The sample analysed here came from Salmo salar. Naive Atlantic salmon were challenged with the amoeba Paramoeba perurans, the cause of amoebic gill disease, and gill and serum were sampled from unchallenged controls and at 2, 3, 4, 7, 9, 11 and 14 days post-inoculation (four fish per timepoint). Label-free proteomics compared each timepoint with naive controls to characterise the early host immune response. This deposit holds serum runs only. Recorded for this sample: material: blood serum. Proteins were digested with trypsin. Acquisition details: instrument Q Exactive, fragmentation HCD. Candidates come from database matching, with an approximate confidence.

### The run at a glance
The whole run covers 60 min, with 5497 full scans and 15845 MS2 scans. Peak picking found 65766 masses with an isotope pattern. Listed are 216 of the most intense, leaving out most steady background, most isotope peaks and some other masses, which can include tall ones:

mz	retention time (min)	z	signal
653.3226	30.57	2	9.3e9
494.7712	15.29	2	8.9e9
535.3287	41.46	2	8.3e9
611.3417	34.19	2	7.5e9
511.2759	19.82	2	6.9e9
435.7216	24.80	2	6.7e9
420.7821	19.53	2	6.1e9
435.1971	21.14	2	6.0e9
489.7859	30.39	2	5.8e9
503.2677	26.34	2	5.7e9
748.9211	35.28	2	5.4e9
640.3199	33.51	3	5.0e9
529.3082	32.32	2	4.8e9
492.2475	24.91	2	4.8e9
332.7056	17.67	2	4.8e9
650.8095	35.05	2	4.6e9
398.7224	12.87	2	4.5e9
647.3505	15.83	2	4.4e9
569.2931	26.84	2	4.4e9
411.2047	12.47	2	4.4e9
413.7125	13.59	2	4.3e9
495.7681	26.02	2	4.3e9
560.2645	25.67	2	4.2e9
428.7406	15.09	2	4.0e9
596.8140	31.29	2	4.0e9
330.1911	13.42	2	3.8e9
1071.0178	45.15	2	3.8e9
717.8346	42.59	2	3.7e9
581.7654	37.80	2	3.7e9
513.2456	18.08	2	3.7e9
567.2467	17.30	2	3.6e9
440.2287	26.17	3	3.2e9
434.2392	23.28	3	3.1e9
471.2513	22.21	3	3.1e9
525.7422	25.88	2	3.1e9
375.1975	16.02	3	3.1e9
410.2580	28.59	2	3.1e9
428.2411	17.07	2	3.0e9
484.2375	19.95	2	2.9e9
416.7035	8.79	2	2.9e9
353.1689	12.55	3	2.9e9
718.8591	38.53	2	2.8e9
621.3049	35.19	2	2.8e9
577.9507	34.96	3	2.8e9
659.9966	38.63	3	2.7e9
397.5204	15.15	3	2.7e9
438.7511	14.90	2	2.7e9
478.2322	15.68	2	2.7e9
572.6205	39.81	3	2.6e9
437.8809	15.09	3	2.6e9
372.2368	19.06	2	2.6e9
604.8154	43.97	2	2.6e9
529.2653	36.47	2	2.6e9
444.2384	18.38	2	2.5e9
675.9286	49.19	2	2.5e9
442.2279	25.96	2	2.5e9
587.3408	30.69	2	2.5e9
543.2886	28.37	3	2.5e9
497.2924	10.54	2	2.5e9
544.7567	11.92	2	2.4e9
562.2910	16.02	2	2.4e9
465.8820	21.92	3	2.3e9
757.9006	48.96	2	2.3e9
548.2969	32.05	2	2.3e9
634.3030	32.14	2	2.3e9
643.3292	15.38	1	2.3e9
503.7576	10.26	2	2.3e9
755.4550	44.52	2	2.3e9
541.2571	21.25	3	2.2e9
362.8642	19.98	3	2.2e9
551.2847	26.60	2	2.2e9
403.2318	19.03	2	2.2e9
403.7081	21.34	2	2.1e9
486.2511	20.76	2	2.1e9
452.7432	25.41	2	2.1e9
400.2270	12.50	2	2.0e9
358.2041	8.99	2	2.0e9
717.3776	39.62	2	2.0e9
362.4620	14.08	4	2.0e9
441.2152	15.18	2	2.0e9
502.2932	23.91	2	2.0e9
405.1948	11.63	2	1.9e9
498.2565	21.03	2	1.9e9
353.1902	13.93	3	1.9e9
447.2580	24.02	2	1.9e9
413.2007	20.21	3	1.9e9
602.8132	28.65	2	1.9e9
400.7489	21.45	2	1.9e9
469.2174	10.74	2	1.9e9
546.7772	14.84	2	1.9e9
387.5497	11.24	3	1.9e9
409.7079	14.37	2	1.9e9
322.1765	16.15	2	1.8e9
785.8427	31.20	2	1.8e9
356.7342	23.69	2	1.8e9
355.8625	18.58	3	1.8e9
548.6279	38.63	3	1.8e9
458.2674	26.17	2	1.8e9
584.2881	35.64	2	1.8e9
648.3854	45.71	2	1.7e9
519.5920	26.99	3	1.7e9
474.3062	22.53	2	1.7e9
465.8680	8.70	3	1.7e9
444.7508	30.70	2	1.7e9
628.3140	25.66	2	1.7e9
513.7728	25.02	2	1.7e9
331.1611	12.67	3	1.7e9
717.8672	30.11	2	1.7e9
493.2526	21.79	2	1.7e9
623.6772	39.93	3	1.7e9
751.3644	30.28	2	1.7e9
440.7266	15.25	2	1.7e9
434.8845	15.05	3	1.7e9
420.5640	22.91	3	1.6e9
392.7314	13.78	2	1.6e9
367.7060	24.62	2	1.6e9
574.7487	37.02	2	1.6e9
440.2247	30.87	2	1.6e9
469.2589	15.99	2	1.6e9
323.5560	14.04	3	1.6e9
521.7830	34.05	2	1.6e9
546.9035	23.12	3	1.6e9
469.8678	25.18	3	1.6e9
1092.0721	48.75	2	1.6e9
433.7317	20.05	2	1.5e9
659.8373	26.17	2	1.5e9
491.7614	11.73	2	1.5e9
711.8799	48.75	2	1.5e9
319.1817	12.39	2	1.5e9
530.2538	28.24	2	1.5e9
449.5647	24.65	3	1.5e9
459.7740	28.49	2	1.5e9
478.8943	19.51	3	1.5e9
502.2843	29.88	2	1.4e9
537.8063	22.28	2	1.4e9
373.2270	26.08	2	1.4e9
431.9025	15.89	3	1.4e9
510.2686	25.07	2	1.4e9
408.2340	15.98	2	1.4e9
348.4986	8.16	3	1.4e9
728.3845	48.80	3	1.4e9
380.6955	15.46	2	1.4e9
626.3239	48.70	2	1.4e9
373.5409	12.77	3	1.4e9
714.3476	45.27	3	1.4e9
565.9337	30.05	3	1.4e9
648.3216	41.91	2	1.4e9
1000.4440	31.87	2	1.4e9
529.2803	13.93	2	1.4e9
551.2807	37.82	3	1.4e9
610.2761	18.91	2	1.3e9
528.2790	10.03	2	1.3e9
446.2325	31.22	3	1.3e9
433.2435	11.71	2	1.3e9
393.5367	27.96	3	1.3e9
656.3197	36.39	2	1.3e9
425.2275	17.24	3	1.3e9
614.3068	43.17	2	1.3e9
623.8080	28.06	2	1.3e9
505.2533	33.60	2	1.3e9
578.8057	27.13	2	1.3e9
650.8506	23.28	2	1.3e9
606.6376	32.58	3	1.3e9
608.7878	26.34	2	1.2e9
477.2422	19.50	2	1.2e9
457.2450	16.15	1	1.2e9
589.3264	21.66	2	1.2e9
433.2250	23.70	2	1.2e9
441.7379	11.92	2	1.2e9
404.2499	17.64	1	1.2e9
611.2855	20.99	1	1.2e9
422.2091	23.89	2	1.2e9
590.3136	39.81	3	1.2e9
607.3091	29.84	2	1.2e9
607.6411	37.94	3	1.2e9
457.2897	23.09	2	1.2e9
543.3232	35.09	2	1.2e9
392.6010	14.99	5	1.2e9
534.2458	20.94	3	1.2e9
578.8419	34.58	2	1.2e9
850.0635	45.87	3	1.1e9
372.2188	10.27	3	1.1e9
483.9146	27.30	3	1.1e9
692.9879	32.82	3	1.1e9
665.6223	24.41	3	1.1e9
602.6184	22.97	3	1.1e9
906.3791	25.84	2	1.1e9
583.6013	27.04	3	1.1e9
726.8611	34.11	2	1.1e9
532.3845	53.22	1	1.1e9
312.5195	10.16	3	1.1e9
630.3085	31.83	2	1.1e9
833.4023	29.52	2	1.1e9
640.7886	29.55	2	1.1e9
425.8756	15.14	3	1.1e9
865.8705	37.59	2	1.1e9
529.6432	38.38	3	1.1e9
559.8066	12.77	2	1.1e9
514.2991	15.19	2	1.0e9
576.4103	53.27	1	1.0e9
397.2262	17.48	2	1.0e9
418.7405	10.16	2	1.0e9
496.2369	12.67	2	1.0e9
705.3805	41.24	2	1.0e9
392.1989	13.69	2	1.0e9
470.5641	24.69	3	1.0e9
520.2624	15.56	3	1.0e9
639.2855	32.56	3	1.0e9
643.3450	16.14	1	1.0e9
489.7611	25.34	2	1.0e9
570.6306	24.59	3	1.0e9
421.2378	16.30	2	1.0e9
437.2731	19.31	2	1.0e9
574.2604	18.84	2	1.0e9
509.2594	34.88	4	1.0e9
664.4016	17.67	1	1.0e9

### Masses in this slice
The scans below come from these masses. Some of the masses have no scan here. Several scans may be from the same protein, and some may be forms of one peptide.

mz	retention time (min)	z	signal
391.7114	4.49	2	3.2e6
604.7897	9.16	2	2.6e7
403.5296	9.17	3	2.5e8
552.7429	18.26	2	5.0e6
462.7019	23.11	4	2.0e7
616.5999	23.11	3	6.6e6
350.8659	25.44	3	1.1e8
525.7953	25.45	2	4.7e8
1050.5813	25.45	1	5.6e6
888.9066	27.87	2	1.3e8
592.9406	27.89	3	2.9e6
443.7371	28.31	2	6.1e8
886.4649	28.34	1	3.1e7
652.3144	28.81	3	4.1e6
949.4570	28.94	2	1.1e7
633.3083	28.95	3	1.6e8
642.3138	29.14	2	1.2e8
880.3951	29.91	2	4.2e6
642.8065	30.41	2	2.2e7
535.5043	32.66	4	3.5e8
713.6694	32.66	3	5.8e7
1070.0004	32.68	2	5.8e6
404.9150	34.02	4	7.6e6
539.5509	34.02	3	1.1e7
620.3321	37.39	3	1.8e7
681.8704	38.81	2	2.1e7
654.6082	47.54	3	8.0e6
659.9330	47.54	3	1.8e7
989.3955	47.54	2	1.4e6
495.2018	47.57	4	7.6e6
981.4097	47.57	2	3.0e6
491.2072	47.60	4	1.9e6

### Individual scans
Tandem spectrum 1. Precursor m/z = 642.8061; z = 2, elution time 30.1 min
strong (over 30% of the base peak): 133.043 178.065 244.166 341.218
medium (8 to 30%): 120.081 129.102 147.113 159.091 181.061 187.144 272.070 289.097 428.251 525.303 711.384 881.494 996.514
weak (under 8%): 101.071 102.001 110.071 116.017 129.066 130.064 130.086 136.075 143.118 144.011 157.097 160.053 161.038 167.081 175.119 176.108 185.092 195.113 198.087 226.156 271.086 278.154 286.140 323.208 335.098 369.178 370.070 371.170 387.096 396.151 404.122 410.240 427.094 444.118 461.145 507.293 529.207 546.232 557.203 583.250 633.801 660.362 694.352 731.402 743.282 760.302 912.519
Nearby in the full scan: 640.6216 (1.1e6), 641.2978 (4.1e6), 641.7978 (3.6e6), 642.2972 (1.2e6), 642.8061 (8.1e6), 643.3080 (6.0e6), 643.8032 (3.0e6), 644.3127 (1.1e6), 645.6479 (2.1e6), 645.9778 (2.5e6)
Labelled peaks: 101.071 (imm Q) | 129.102 (y1-H2O) | 130.086 (y1-NH3) | 133.043 (a1) | 147.113 (y1) | 157.097 (internal PS-CO) | 159.091 (imm W) | 167.081 (internal PS-H2O) | 185.092 (internal PS) | 195.113 (internal PP) | 226.156 (y2-H2O) | 244.166 (y2) | 271.086 (b2-H2O) | 272.070 (b2-NH3) | 286.140 (internal N[+0.9840]GI) | 289.097 (b2) | 323.208 (y3-H2O) | 341.218 (y3) | 371.170 (internal WPS) | 387.096 (b3-NH3) | 404.122 (b3) | 410.240 (y4-H2O) | 428.251 (y4) | 444.118 (b4-NH3) | 461.145 (b4) | 507.293 (y5-H2O) | 525.303 (y5) | 557.203 (b5-NH3) | 633.801 (precursor-H2O^2+) | 694.352 (y6-NH3) | 711.384 (y6) | 743.282 (b6-NH3) | 760.302 (b6) | 881.494 (y8) | 996.514 (y9)
Top hit: C[+57.0215]QN[+0.9840]GIWPSPPK (confidence 0.99)

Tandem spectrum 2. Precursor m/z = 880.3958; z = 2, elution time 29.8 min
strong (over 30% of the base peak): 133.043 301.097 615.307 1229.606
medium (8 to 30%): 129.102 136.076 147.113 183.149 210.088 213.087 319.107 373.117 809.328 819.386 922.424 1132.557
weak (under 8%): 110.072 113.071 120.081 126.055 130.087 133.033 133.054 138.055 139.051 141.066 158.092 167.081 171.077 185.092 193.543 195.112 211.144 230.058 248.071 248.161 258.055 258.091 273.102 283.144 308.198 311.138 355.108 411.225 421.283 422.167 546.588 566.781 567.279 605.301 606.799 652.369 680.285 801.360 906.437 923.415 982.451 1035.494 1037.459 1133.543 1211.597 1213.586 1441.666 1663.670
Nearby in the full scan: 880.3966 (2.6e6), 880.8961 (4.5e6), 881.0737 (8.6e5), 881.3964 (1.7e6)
Labelled peaks: 129.102 (y1-H2O) | 130.087 (y1-NH3) | 133.043 (imm C(cam)) | 136.076 (imm Y) | 141.066 (b2-H2O) | 147.113 (y1) | 183.149 (internal PI-CO) | 185.092 (internal PD-CO) | 195.112 (internal PP) | 211.144 (internal PI) | 213.087 (internal PD) | 230.058 (internal SC[+57.0215]-H2O) | 248.071 (internal SC[+57.0215]) | 248.161 (y2) | 258.091 (internal C[+57.0215]P) | 301.097 (b3-H2O) | 308.198 (internal PPI) | 319.107 (b3) | 373.117 (internal C[+57.0215]PD) | 411.225 (y3) | 421.283 (internal PPII) | 566.781 (y10^2+) | 567.279 (y10^2+ 13C) | 606.799 (y11-NH3^2+) | 615.307 (y11^2+) | 680.285 (y6) | 801.360 (y14^2+) | 809.328 (y7) | 922.424 (y8) | 1035.494 (y9) | 1132.557 (y10) | 1211.597 (y11-H2O) | 1229.606 (y11) | 1441.666 (y13)
Top hit: ASC[+57.0215]PDPPIIEN[-17.0265]GDYTK (confidence 0.70)

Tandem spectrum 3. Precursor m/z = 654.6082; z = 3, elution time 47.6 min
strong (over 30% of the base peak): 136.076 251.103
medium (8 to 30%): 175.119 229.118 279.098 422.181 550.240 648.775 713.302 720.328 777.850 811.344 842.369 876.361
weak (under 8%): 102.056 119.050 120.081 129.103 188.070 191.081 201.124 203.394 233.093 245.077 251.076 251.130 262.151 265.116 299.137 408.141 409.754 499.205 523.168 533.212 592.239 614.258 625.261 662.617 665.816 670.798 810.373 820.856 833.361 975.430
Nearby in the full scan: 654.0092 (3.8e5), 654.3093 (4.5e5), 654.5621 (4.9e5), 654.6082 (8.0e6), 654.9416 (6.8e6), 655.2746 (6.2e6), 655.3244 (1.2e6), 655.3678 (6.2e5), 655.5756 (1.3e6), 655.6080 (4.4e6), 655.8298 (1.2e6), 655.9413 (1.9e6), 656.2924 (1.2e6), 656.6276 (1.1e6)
Labelled peaks: 102.056 (imm E) | 136.076 (imm Y) | 175.119 (y1) | 245.077 (internal ED) | 251.103 (a2) | 262.151 (y2) | 279.098 (b2) | 408.141 (b3) | 422.181 (y3) | 523.168 (b4) | 533.212 (y4-NH3) | 550.240 (y4) | 614.258 (y9^2+) | 670.798 (y10^2+) | 713.302 (y5) | 720.328 (y11^2+) | 777.850 (y12^2+) | 833.361 (y13-H2O^2+) | 842.369 (y13^2+) | 876.361 (y6) | 975.430 (y7)
Top hit: DYEDVITEVYYQC[+57.0215]SR + a sodium ion in place of a proton (+21.982 Da) (site open) (confidence 0.90)

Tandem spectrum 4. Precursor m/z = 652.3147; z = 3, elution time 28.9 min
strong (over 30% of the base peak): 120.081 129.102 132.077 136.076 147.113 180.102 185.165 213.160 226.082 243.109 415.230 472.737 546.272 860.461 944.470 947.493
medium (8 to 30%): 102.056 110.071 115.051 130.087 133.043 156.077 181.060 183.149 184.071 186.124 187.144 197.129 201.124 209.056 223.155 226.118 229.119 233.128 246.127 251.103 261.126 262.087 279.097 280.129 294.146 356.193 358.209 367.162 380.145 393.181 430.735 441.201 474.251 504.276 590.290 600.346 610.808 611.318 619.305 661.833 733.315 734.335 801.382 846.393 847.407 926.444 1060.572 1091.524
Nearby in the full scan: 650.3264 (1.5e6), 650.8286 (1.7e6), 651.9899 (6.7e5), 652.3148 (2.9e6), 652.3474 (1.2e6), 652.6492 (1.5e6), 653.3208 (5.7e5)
Labelled peaks: 129.102 (y1-H2O) | 130.087 (y1-NH3) | 133.043 (imm C(cam)) | 136.076 (imm Y) | 147.113 (y1) | 186.124 (y2-H2O) | 226.082 (b2-NH3) | 243.109 (b2) | 356.193 (b3) | 358.209 (y4) | 380.145 (internal DYT) | 415.230 (y5) | 430.735 (y8^2+) | 474.251 (y9^2+) | 600.346 (y6) | 610.808 (y11^2+) | 860.461 (y8) | 947.493 (y9) | 1060.572 (y10)
Top hit: NQIDYTC[+57.0215]ISPYK[+57.0215]GPGGK (confidence 0.90)

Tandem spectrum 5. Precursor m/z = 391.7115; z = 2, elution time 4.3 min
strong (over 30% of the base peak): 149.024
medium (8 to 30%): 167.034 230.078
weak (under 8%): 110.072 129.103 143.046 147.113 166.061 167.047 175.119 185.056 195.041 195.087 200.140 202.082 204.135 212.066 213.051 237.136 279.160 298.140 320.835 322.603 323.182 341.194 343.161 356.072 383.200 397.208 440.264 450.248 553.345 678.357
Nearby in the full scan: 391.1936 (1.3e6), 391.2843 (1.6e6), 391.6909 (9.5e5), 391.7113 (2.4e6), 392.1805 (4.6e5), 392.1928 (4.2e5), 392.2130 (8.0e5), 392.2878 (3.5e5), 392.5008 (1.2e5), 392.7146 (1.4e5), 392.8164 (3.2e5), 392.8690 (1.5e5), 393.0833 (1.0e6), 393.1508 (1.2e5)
Labelled peaks: 110.072 (imm H) | 129.103 (y1-H2O) | 147.113 (y1) | 202.082 (a2) | 204.135 (y2) | 212.066 (b2-H2O) | 213.051 (b2-NH3) | 230.078 (b2) | 323.182 (y3-H2O) | 341.194 (y3) | 343.161 (b3) | 383.200 (precursor-NH3^2+) | 440.264 (y4) | 553.345 (y5)
Top hit: DNIVHGK (confidence 0.99)

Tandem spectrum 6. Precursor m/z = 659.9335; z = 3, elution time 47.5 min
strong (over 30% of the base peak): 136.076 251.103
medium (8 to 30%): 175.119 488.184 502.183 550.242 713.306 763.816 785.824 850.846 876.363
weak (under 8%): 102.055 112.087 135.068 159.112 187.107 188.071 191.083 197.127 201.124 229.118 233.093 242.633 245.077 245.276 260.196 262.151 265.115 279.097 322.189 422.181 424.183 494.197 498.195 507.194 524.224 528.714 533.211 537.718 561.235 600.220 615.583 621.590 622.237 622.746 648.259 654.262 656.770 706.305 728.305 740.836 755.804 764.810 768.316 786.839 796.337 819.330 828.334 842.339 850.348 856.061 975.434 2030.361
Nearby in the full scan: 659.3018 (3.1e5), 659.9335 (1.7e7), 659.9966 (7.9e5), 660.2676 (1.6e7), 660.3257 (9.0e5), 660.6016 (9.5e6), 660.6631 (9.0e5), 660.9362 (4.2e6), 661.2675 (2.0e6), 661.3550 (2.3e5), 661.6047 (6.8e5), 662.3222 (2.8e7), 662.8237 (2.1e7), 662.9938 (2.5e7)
Against scan 3, the neutral mass is about 15.98 Da heavier. Shared peaks include scan 3's b2, y1, y2, y3, y4, y5, y6 and y7. Shifted by that mass, divided by the ion's charge: that scan's y11^2+ to 728.305, y12^2+ to 785.824, y13^2+ to 850.348.
Labelled peaks: 102.055 (imm E) | 112.087 (imm R-NH3) | 136.076 (imm Y) | 175.119 (y1) | 245.077 (internal ED) | 251.103 (a2) | 262.151 (y2) | 279.097 (b2) | 422.181 (y3) | 524.224 (y12^3+) | 533.211 (y4-NH3) | 550.242 (y4) | 621.590 (y14^3+) | 622.237 (b5) | 654.262 (precursor-NH3^3+) | 713.306 (y5) | 728.305 (y11^2+) | 785.824 (y12^2+) | 850.348 (y13^2+) | 850.846 (y13^2+ 13C) | 876.363 (y6) | 975.434 (y7)
Top hit: DYEDVITEVYYQC[+57.0215]SR and a calcium ion in place of two protons (+37.947 Da), position not fixed by the fragments (confidence 0.90)

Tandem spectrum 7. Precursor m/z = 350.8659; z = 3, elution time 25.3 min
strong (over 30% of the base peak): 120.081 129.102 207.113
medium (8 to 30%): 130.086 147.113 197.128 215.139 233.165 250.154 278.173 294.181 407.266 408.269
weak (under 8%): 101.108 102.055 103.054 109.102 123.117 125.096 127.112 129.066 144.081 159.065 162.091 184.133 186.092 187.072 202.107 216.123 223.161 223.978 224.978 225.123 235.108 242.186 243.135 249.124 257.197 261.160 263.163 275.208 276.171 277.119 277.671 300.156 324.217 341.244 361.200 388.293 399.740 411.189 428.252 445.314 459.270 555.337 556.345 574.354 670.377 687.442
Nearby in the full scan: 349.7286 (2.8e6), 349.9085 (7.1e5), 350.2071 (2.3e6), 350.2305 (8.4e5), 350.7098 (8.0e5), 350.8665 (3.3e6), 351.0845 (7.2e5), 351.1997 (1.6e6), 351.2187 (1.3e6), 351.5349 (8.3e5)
Labelled peaks: 101.108 (imm K) | 102.055 (imm E) | 120.081 (imm F) | 129.102 (y1-H2O) | 130.086 (y1-NH3) | 147.113 (y1) | 187.072 (internal EG) | 207.113 (a2) | 215.139 (internal EI-CO) | 223.161 (y4^2+) | 225.123 (internal EI-H2O) | 235.108 (b2) | 242.186 (internal LK) | 243.135 (internal EI) | 249.124 (internal FE-CO) | 257.197 (y2-H2O) | 275.208 (y2) | 277.119 (internal FE) | 300.156 (internal IEG) | 388.293 (y3) | 399.740 (y7-H2O^2+) | 428.252 (internal EGLK) | 445.314 (y4) | 556.345 (y5-H2O) | 574.354 (y5) | 687.442 (y6)
Top hit: SFEIEGLKK (confidence 0.99)

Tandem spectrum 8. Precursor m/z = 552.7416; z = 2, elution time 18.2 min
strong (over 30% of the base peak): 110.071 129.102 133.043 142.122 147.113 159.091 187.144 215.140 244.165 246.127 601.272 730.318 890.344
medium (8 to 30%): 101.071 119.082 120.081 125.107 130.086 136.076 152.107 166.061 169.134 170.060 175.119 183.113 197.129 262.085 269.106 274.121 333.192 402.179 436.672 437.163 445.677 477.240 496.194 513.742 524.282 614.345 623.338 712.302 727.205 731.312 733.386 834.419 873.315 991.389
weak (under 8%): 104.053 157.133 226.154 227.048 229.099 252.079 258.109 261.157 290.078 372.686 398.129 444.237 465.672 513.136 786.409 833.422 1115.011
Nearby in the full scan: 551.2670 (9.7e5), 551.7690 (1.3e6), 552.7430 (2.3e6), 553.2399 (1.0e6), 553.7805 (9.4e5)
Labelled peaks: 129.102 (y1-H2O) | 130.086 (y1-NH3) | 133.043 (imm C(cam)) | 147.113 (y1) | 159.091 (imm W) | 187.144 (a2) | 197.129 (b2-H2O) | 215.140 (b2) | 262.085 (internal TC[+57.0215]) | 290.078 (internal C[+57.0215]E) | 333.192 (y2) | 398.129 (internal EN[-17.0265]GN) | 436.672 (y7-H2O^2+) | 437.163 (y7-NH3^2+) | 445.677 (y7^2+) | 496.194 (y8^2+) | 601.272 (y5) | 712.302 (y6-H2O) | 730.318 (y6) | 873.315 (y7-NH3) | 890.344 (y7) | 991.389 (y8)
Top hit: LTC[+57.0215]EN[-17.0265]GNWK (confidence 0.35); alternatively LTC[+57.0215]ENGN[-17.0265]WK (confidence 0.35)
The doubt is over which residue is modified.

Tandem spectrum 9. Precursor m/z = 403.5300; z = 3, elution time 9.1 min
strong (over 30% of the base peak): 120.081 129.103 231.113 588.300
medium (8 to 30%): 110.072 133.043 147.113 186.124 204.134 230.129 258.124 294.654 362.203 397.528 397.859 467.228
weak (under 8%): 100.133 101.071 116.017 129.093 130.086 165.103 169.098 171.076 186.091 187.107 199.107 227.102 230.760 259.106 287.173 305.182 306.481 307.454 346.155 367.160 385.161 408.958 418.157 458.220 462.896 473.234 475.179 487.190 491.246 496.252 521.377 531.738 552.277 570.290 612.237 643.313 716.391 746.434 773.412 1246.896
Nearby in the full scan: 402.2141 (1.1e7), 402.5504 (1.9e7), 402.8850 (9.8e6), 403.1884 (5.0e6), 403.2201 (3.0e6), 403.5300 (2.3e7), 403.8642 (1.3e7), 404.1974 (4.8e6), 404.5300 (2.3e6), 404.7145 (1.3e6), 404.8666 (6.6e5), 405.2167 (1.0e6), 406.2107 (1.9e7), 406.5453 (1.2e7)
Labelled peaks: 101.071 (a1) | 120.081 (imm F) | 129.103 (y1-H2O) | 130.086 (y1-NH3) | 133.043 (imm C(cam)) | 147.113 (y1) | 186.124 (y2-H2O) | 187.107 (y2-NH3) | 199.107 (internal PE-CO) | 204.134 (y2) | 227.102 (internal PE) | 258.124 (b2-H2O) | 259.106 (b2-NH3) | 287.173 (y3-H2O) | 294.654 (y6^2+) | 305.182 (y3) | 346.155 (internal C[+57.0215]GK) | 362.203 (y4) | 397.528 (precursor-H2O^3+) | 397.859 (precursor-H2O^3+ 13C) | 418.157 (b3-H2O) | 458.220 (y9-H2O^2+) | 467.228 (y9^2+) | 473.234 (y5-H2O) | 475.179 (b4-H2O) | 491.246 (y5) | 531.738 (b10^2+) | 570.290 (y6-H2O) | 588.300 (y6) | 716.391 (y7) | 773.412 (y8)
Top hit: QFC[+57.0215]GKPEGTGK (confidence 0.99)

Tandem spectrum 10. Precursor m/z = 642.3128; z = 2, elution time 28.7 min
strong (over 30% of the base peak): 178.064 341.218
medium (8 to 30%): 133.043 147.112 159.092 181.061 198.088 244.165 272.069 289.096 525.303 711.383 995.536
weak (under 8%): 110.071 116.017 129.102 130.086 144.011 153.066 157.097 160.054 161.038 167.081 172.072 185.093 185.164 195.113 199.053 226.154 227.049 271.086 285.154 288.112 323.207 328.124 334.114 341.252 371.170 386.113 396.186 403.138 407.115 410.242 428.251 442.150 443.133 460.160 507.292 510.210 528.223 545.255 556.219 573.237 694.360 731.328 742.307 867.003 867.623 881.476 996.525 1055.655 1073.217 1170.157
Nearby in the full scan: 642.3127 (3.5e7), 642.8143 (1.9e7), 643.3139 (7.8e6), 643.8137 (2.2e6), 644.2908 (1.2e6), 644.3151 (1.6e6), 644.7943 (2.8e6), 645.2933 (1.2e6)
Relative to scan 1, the neutral mass is about 0.99 Da lighter. Shared peaks include scan 1's b2, y1, y2, y3, y4, y5 and y6. Moved by the same mass: that scan's b3 to 403.138, b4 to 460.160, y9 to 995.536.
Labelled peaks: 129.102 (y1-H2O) | 130.086 (y1-NH3) | 133.043 (a1) | 147.112 (y1) | 157.097 (internal PS-CO) | 159.092 (imm W) | 167.081 (internal PS-H2O) | 172.072 (internal NG) | 185.093 (internal PS) | 195.113 (internal PP) | 226.154 (y2-H2O) | 244.165 (y2) | 271.086 (b2-H2O) | 272.069 (b2-NH3) | 285.154 (internal NGI) | 289.096 (b2) | 323.207 (y3-H2O) | 341.218 (y3) | 371.170 (internal WPS) | 386.113 (b3-NH3) | 403.138 (b3) | 410.242 (y4-H2O) | 428.251 (y4) | 442.150 (b4-H2O) | 443.133 (b4-NH3) | 460.160 (b4) | 507.292 (y5-H2O) | 525.303 (y5) | 556.219 (b5-NH3) | 694.360 (y6-NH3) | 711.383 (y6) | 995.536 (y9)
Top hit: C[+57.0215]QNGIWPSPPK (confidence 0.99)

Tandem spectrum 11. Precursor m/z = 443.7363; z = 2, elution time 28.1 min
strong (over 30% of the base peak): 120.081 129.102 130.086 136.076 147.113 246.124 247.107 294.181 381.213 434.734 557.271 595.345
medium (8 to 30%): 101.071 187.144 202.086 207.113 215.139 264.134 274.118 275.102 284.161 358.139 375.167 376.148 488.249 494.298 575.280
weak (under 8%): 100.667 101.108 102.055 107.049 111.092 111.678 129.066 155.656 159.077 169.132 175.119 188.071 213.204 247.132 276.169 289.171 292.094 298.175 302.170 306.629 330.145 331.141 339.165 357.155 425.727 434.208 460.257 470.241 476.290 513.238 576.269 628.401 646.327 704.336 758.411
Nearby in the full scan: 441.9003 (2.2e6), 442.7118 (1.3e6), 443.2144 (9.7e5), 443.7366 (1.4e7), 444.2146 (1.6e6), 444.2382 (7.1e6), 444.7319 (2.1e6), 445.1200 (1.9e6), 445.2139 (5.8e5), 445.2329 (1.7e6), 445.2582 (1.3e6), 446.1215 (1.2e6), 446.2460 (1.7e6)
Labelled peaks: 101.071 (a1) | 101.108 (imm K) | 120.081 (imm F) | 129.102 (y1-H2O) | 130.086 (y1-NH3) | 136.076 (imm Y) | 147.113 (y1) | 187.144 (internal TL-CO) | 215.139 (internal TL) | 264.134 (a2) | 274.118 (b2-H2O) | 275.102 (b2-NH3) | 276.169 (y2-H2O) | 284.161 (internal TLS-H2O) | 289.171 (y5-H2O^2+) | 294.181 (y2) | 298.175 (y5^2+) | 302.170 (internal TLS) | 375.167 (b3-H2O) | 376.148 (b3-NH3) | 381.213 (y3) | 434.734 (precursor-H2O^2+) | 476.290 (y4-H2O) | 488.249 (b4-H2O) | 494.298 (y4) | 575.280 (b5-H2O) | 576.269 (b5-NH3) | 595.345 (y5) | 758.411 (y6)
Top hit: QYTLSFK (confidence 0.99)

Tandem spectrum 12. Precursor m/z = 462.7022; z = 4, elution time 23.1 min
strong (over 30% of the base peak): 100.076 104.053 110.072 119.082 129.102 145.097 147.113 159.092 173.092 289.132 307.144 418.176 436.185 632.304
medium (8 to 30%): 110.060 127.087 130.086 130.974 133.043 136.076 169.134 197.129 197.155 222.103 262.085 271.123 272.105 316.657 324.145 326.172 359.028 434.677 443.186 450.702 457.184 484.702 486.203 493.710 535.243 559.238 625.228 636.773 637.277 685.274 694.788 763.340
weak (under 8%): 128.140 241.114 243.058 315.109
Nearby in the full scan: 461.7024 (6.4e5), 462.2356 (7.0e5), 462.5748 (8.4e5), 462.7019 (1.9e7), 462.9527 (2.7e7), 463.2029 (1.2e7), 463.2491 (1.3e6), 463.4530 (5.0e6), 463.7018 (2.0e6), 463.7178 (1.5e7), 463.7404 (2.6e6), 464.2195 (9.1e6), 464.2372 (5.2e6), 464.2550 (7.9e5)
Labelled peaks: 104.053 (imm M) | 110.072 (imm H) | 129.102 (y1-H2O) | 130.086 (y1-NH3) | 133.043 (imm C(cam)) | 145.097 (a2) | 147.113 (y1) | 159.092 (imm W) | 169.134 (internal PV-CO) | 173.092 (b2) | 197.129 (internal PV) | 222.103 (b4-H2O^2+) | 262.085 (internal TC[+57.0215]) | 289.132 (y2-H2O) | 307.144 (y2) | 315.109 (b3-H2O) | 316.657 (y5^2+) | 324.145 (internal WH) | 326.172 (internal PVE) | 418.176 (y3-H2O) | 436.185 (y3) | 450.702 (y7^2+) | 486.203 (internal PVEC[+57.0215]) | 535.243 (y8-NH3^2+) | 559.238 (y13^3+) | 632.304 (y5) | 636.773 (y10^2+) | 637.277 (y10^2+ 13C) | 685.274 (y11-H2O^2+) | 763.340 (y6)
Top hit: ATC[+57.0215]KN[+0.9840]GEWHMPVEC[+57.0215]K (confidence 0.90)

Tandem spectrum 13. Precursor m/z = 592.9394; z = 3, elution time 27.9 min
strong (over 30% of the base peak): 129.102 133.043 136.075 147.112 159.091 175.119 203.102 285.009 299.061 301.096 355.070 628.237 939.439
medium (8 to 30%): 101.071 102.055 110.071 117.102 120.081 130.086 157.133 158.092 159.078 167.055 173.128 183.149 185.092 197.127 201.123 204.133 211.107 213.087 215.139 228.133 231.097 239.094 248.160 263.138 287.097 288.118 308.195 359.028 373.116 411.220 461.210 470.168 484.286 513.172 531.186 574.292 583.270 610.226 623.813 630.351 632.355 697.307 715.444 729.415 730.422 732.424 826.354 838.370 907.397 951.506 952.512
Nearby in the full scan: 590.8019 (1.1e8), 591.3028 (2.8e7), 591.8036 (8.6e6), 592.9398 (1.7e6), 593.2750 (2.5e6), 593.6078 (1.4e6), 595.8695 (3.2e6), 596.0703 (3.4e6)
Labelled peaks: 102.055 (imm E) | 129.102 (y1-H2O) | 130.086 (y1-NH3) | 133.043 (imm C(cam)) | 136.075 (imm Y) | 147.112 (y1) | 159.078 (b2) | 248.160 (y2) | 287.097 (internal NGD) | 301.096 (b3-H2O) | 308.195 (internal PPI) | 373.116 (internal C[+57.0215]PD) | 411.220 (y3) | 461.210 (y8-H2O^2+) | 470.168 (internal C[+57.0215]PDP) | 513.172 (b5-H2O) | 531.186 (b5) | 583.270 (y5) | 610.226 (b6-H2O) | 623.813 (y11^2+) | 628.237 (b6) | 697.307 (y6) | 826.354 (y7) | 838.370 (b8) | 939.439 (y8)
Top hit: ASC[+57.0215]PDPPIIENGDYTK (confidence 0.99)

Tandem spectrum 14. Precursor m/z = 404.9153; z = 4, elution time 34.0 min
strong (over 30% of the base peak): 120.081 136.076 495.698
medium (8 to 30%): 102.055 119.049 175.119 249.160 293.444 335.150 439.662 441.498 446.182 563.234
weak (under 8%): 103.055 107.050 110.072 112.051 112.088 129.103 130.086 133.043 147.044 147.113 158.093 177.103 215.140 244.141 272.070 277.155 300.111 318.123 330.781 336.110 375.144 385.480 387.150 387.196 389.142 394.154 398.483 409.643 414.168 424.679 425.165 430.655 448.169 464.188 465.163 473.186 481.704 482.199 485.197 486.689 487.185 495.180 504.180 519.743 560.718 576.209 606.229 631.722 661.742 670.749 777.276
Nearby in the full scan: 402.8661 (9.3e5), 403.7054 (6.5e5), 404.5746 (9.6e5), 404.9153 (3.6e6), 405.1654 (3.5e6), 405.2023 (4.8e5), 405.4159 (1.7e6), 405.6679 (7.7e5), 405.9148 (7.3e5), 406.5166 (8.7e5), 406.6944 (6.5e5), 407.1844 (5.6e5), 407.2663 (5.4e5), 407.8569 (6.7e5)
Labelled peaks: 102.055 (imm E) | 112.088 (imm R-NH3) | 120.081 (imm F) | 133.043 (imm C(cam)) | 136.076 (imm Y) | 158.093 (y1-NH3) | 175.119 (y1) | 249.160 (a2) | 277.155 (b2) | 318.123 (y2-NH3) | 335.150 (y2) | 446.182 (y3-H2O) | 464.188 (y3) | 495.180 (y7-H2O^2+) | 504.180 (y7^2+) | 606.229 (y9^2+) | 661.742 (y10-H2O^2+) | 670.749 (y10^2+) | 777.276 (b6)
Top hit: YIEGFEVNYEC[+57.0215]R with a calcium ion in place of two protons (+37.947 Da) (unlocalised) (confidence 0.90)

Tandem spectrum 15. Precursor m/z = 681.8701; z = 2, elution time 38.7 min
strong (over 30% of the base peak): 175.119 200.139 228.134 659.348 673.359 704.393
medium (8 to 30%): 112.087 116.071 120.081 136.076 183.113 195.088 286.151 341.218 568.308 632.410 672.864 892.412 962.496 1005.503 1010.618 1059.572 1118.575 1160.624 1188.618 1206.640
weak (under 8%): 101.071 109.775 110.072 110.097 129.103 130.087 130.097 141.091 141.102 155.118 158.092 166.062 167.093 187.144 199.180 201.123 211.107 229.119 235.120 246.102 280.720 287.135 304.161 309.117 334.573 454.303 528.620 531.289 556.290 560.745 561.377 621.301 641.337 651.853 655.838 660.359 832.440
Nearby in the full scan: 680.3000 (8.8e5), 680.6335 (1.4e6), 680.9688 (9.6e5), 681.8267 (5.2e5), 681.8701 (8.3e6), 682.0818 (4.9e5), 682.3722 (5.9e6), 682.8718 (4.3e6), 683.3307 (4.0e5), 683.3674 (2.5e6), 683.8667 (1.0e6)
Labelled peaks: 101.071 (imm Q) | 112.087 (imm R-NH3) | 158.092 (y1-NH3) | 175.119 (y1) | 200.139 (a2) | 211.107 (b2-NH3) | 228.134 (b2) | 286.151 (y2-H2O) | 287.135 (y2-NH3) | 304.161 (y2) | 341.218 (b3) | 454.303 (b4) | 531.289 (y4) | 568.308 (y9^2+) | 641.337 (y5-H2O) | 659.348 (y5) | 672.864 (precursor-H2O^2+) | 673.359 (precursor-NH3^2+) | 704.393 (b6) | 892.412 (y7-NH3) | 1005.503 (y8-NH3) | 1059.572 (b9) | 1118.575 (y9-NH3) | 1160.624 (a10) | 1188.618 (b10)
Top hit: NILILDQVQER plus a sodium ion in place of a proton (+21.982 Da), site not determined (confidence 0.90)

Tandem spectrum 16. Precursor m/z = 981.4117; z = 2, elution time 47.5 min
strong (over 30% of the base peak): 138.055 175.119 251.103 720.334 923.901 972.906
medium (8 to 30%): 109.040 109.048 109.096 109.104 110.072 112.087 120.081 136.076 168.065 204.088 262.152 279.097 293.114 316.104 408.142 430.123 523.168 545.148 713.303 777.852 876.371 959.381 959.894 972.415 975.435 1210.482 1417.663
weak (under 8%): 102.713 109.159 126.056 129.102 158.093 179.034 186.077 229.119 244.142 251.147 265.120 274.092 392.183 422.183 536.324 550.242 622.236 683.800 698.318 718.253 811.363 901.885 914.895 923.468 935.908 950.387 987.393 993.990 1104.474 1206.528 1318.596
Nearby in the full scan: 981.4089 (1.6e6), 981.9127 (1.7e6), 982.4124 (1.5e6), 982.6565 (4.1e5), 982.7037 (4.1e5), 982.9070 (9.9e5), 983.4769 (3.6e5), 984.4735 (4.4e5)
The same neutral mass as scan 3, at another charge and at about the same time. A modification may sit on another residue here, which would move the fragments between the two sites. Recurring here: that scan's y1, y2, y3, y4, y5, y6, y7 and y12^2+.
Labelled peaks: 112.087 (imm R-NH3) | 136.076 (imm Y) | 158.093 (y1-NH3) | 175.119 (y1) | 229.119 (internal EV) | 244.142 (y2-H2O) | 251.103 (a2) | 262.152 (y2) | 265.120 (internal YE-CO) | 279.097 (b2) | 293.114 (internal YE) | 392.183 (internal EVY) | 408.142 (b3) | 422.183 (y3) | 430.123 (internal YED[+21.9819]) | 545.148 (b4) | 550.242 (y4) | 713.303 (y5) | 777.852 (y12^2+) | 876.371 (y6) | 914.895 (y14-H2O^2+) | 923.901 (y14^2+) | 972.415 (precursor-H2O^2+) | 972.906 (precursor-NH3^2+) | 975.435 (y7) | 987.393 (b8) | 1104.474 (y8) | 1318.596 (y10) | 1417.663 (y11)
Top hit: DYEDVITEVYYQC[+57.0215]SR + a sodium ion in place of a proton (+21.982 Da) (site open) (confidence 0.90)

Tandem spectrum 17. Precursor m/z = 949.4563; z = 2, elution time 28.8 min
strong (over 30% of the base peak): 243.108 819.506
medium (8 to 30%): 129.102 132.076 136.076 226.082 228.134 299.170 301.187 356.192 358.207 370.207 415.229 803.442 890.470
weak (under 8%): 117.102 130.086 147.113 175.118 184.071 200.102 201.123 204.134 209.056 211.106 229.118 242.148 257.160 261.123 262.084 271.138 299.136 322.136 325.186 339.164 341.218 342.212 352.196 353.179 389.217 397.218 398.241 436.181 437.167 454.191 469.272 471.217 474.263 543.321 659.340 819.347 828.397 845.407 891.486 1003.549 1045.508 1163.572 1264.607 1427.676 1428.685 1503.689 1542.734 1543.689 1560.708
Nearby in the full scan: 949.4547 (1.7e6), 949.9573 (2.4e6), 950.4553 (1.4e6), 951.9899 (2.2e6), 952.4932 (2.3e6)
Compared with scan 4, the neutral mass is about 57.02 Da lighter. Shared peaks include that scan's b2, b3, y1, y4 and y5. Shifted by that mass: scan 4's y6 to 543.321, y8 to 803.442, y9 to 890.470, y10 to 1003.549.
Labelled peaks: 129.102 (y1-H2O) | 130.086 (y1-NH3) | 136.076 (imm Y) | 147.113 (y1) | 204.134 (y2) | 226.082 (b2-NH3) | 243.108 (b2) | 339.164 (b3-NH3) | 356.192 (b3) | 358.207 (y4) | 389.217 (internal PYK) | 415.229 (y5) | 454.191 (b4-NH3) | 471.217 (b4) | 543.321 (y6) | 803.442 (y8) | 828.397 (y15^2+) | 890.470 (y9) | 1003.549 (y10) | 1163.572 (y11) | 1427.676 (y13) | 1428.685 (y13 13C) | 1542.734 (y14)
Top hit: NQIDYTC[+57.0215]ISPYKGPGGK (confidence 0.99)

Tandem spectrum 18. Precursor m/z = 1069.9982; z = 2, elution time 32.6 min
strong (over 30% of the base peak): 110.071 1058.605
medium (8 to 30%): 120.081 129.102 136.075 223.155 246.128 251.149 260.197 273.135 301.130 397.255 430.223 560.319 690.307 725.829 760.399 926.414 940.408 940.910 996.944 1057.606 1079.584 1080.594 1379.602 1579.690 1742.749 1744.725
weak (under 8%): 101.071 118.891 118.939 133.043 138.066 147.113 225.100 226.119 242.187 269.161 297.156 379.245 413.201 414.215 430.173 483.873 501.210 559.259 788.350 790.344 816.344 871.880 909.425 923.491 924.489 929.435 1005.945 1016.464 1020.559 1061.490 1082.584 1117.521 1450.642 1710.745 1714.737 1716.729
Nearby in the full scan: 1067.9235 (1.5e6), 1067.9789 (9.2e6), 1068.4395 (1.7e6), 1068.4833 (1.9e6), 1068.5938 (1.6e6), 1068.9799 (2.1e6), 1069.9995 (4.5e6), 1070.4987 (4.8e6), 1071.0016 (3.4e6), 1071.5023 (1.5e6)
Labelled peaks: 110.071 (imm H) | 120.081 (imm F) | 129.102 (y1-H2O) | 133.043 (a1) | 136.075 (imm Y) | 147.113 (y1) | 223.155 (internal HL-CO) | 242.187 (y2-H2O) | 246.128 (a2) | 251.149 (internal HL) | 260.197 (y2) | 273.135 (internal YH-CO) | 301.130 (internal YH) | 379.245 (y3-H2O) | 397.255 (y3) | 413.201 (b3-NH3) | 414.215 (internal YHL) | 430.173 (internal EYH) | 430.223 (b3) | 501.210 (internal AEYH) | 559.259 (b9^2+) | 560.319 (y4) | 690.307 (b11^2+) | 725.829 (b12^2+) | 760.399 (y6) | 788.350 (a6) | 790.344 (b13^2+) | 816.344 (b6) | 871.880 (b14^2+) | 929.435 (b7) | 940.408 (b15^2+) | 940.910 (b15^2+ 13C) | 996.944 (b16^2+) | 1016.464 (b8) | 1061.490 (precursor-NH3^2+) | 1117.521 (b9) | 1379.602 (b11) | 1450.642 (b12) | 1579.690 (b13) | 1742.749 (b14)
Top hit: C[+57.0215]LRPC[+57.0215]EISTFDAEYHLK (confidence 0.99)

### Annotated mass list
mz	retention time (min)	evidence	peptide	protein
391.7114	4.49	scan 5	DNIVHGK	Complement factor H (A0ABM3CBC1)
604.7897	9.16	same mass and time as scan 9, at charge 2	QFC[+57.0215]GKPEGTGK	Complement factor H (A0ABM3CBC1)
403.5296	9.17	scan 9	QFC[+57.0215]GKPEGTGK	Complement factor H (A0ABM3CBC1)
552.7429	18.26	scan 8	LTC[+57.0215]EN[-17.0265]GNWK (only a guess)	Complement factor H (A0ABM3CBC1), if the peptide is right
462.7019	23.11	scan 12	ATC[+57.0215]KN[+0.9840]GEWHMPVEC[+57.0215]K	Complement factor H (A0ABM3CBC1)
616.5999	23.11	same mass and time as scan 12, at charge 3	ATC[+57.0215]KN[+0.9840]GEWHMPVEC[+57.0215]K	Complement factor H (A0ABM3CBC1)
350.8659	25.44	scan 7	SFEIEGLKK	Complement factor H (A0ABM3CBC1)
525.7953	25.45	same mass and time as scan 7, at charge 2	SFEIEGLKK	Complement factor H (A0ABM3CBC1)
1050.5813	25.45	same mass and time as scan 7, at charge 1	SFEIEGLKK	Complement factor H (A0ABM3CBC1)
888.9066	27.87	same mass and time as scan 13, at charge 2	ASC[+57.0215]PDPPIIENGDYTK	Complement factor H (A0ABM3CBC1)
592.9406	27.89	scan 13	ASC[+57.0215]PDPPIIENGDYTK	Complement factor H (A0ABM3CBC1)
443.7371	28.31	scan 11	QYTLSFK	Complement factor H (A0ABM3CBC1)
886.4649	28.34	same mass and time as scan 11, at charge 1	QYTLSFK	Complement factor H (A0ABM3CBC1)
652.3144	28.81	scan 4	NQIDYTC[+57.0215]ISPYK[+57.0215]GPGGK	Complement factor H (A0ABM3CBC1)
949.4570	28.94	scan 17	NQIDYTC[+57.0215]ISPYKGPGGK	Complement factor H (A0ABM3CBC1)
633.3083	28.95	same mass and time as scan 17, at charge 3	NQIDYTC[+57.0215]ISPYKGPGGK	Complement factor H (A0ABM3CBC1)
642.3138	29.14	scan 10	C[+57.0215]QNGIWPSPPK	Complement factor H (A0ABM3CBC1)
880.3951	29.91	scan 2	ASC[+57.0215]PDPPIIEN[-17.0265]GDYTK (uncertain)	Complement factor H (A0ABM3CBC1), if the peptide is right
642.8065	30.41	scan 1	C[+57.0215]QN[+0.9840]GIWPSPPK	Complement factor H (A0ABM3CBC1)
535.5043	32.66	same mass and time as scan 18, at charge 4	C[+57.0215]LRPC[+57.0215]EISTFDAEYHLK	Complement factor H (A0ABM3CBC1)
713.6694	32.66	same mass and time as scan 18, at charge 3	C[+57.0215]LRPC[+57.0215]EISTFDAEYHLK	Complement factor H (A0ABM3CBC1)
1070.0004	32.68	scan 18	C[+57.0215]LRPC[+57.0215]EISTFDAEYHLK	Complement factor H (A0ABM3CBC1)
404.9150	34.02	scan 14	YIEGFEVNYEC[+57.0215]R, carrying a calcium ion in place of two protons (+37.947 Da) at an undetermined site	Complement factor H (A0ABM3CBC1)
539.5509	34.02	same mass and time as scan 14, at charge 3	YIEGFEVNYEC[+57.0215]R with a calcium ion in place of two protons (+37.947 Da) (unlocalised)	Complement factor H (A0ABM3CBC1)
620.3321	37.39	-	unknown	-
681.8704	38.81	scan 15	NILILDQVQER with a sodium ion in place of a proton (+21.982 Da) (unlocalised)	Complement factor H (A0ABM3CBC1)
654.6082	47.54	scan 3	DYEDVITEVYYQC[+57.0215]SR and a sodium ion in place of a proton (+21.982 Da), position not fixed by the fragments	Complement factor H (A0ABM3CBC1)
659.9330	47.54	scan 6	DYEDVITEVYYQC[+57.0215]SR with a calcium ion in place of two protons (+37.947 Da) (unlocalised)	Complement factor H (A0ABM3CBC1)
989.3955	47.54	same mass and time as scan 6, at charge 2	DYEDVITEVYYQC[+57.0215]SR and a calcium ion in place of two protons (+37.947 Da), position not fixed by the fragments	Complement factor H (A0ABM3CBC1)
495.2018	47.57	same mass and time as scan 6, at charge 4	DYEDVITEVYYQC[+57.0215]SR with a calcium ion in place of two protons (+37.947 Da); the site is not settled	Complement factor H (A0ABM3CBC1)
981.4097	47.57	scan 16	DYEDVITEVYYQC[+57.0215]SR, carrying a sodium ion in place of a proton (+21.982 Da) at an undetermined site	Complement factor H (A0ABM3CBC1)
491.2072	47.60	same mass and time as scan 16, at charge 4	DYEDVITEVYYQC[+57.0215]SR with a sodium ion in place of a proton (+21.982 Da); the site is not settled	Complement factor H (A0ABM3CBC1)

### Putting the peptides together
- Scans 1, 3, 4, 5, 6, 7, 9, 10, 11, 12, 13, 14, 15, 16, 17 and 18: 12 peptides of Complement factor H (LOC106595673, A0ABM3CBC1). These scans cover residues 599-610, 612-620, 637-658, 663-710, 714-735, 740-767 and 773-779 of its 825 residues. Scans 2 and 8 may belong here too.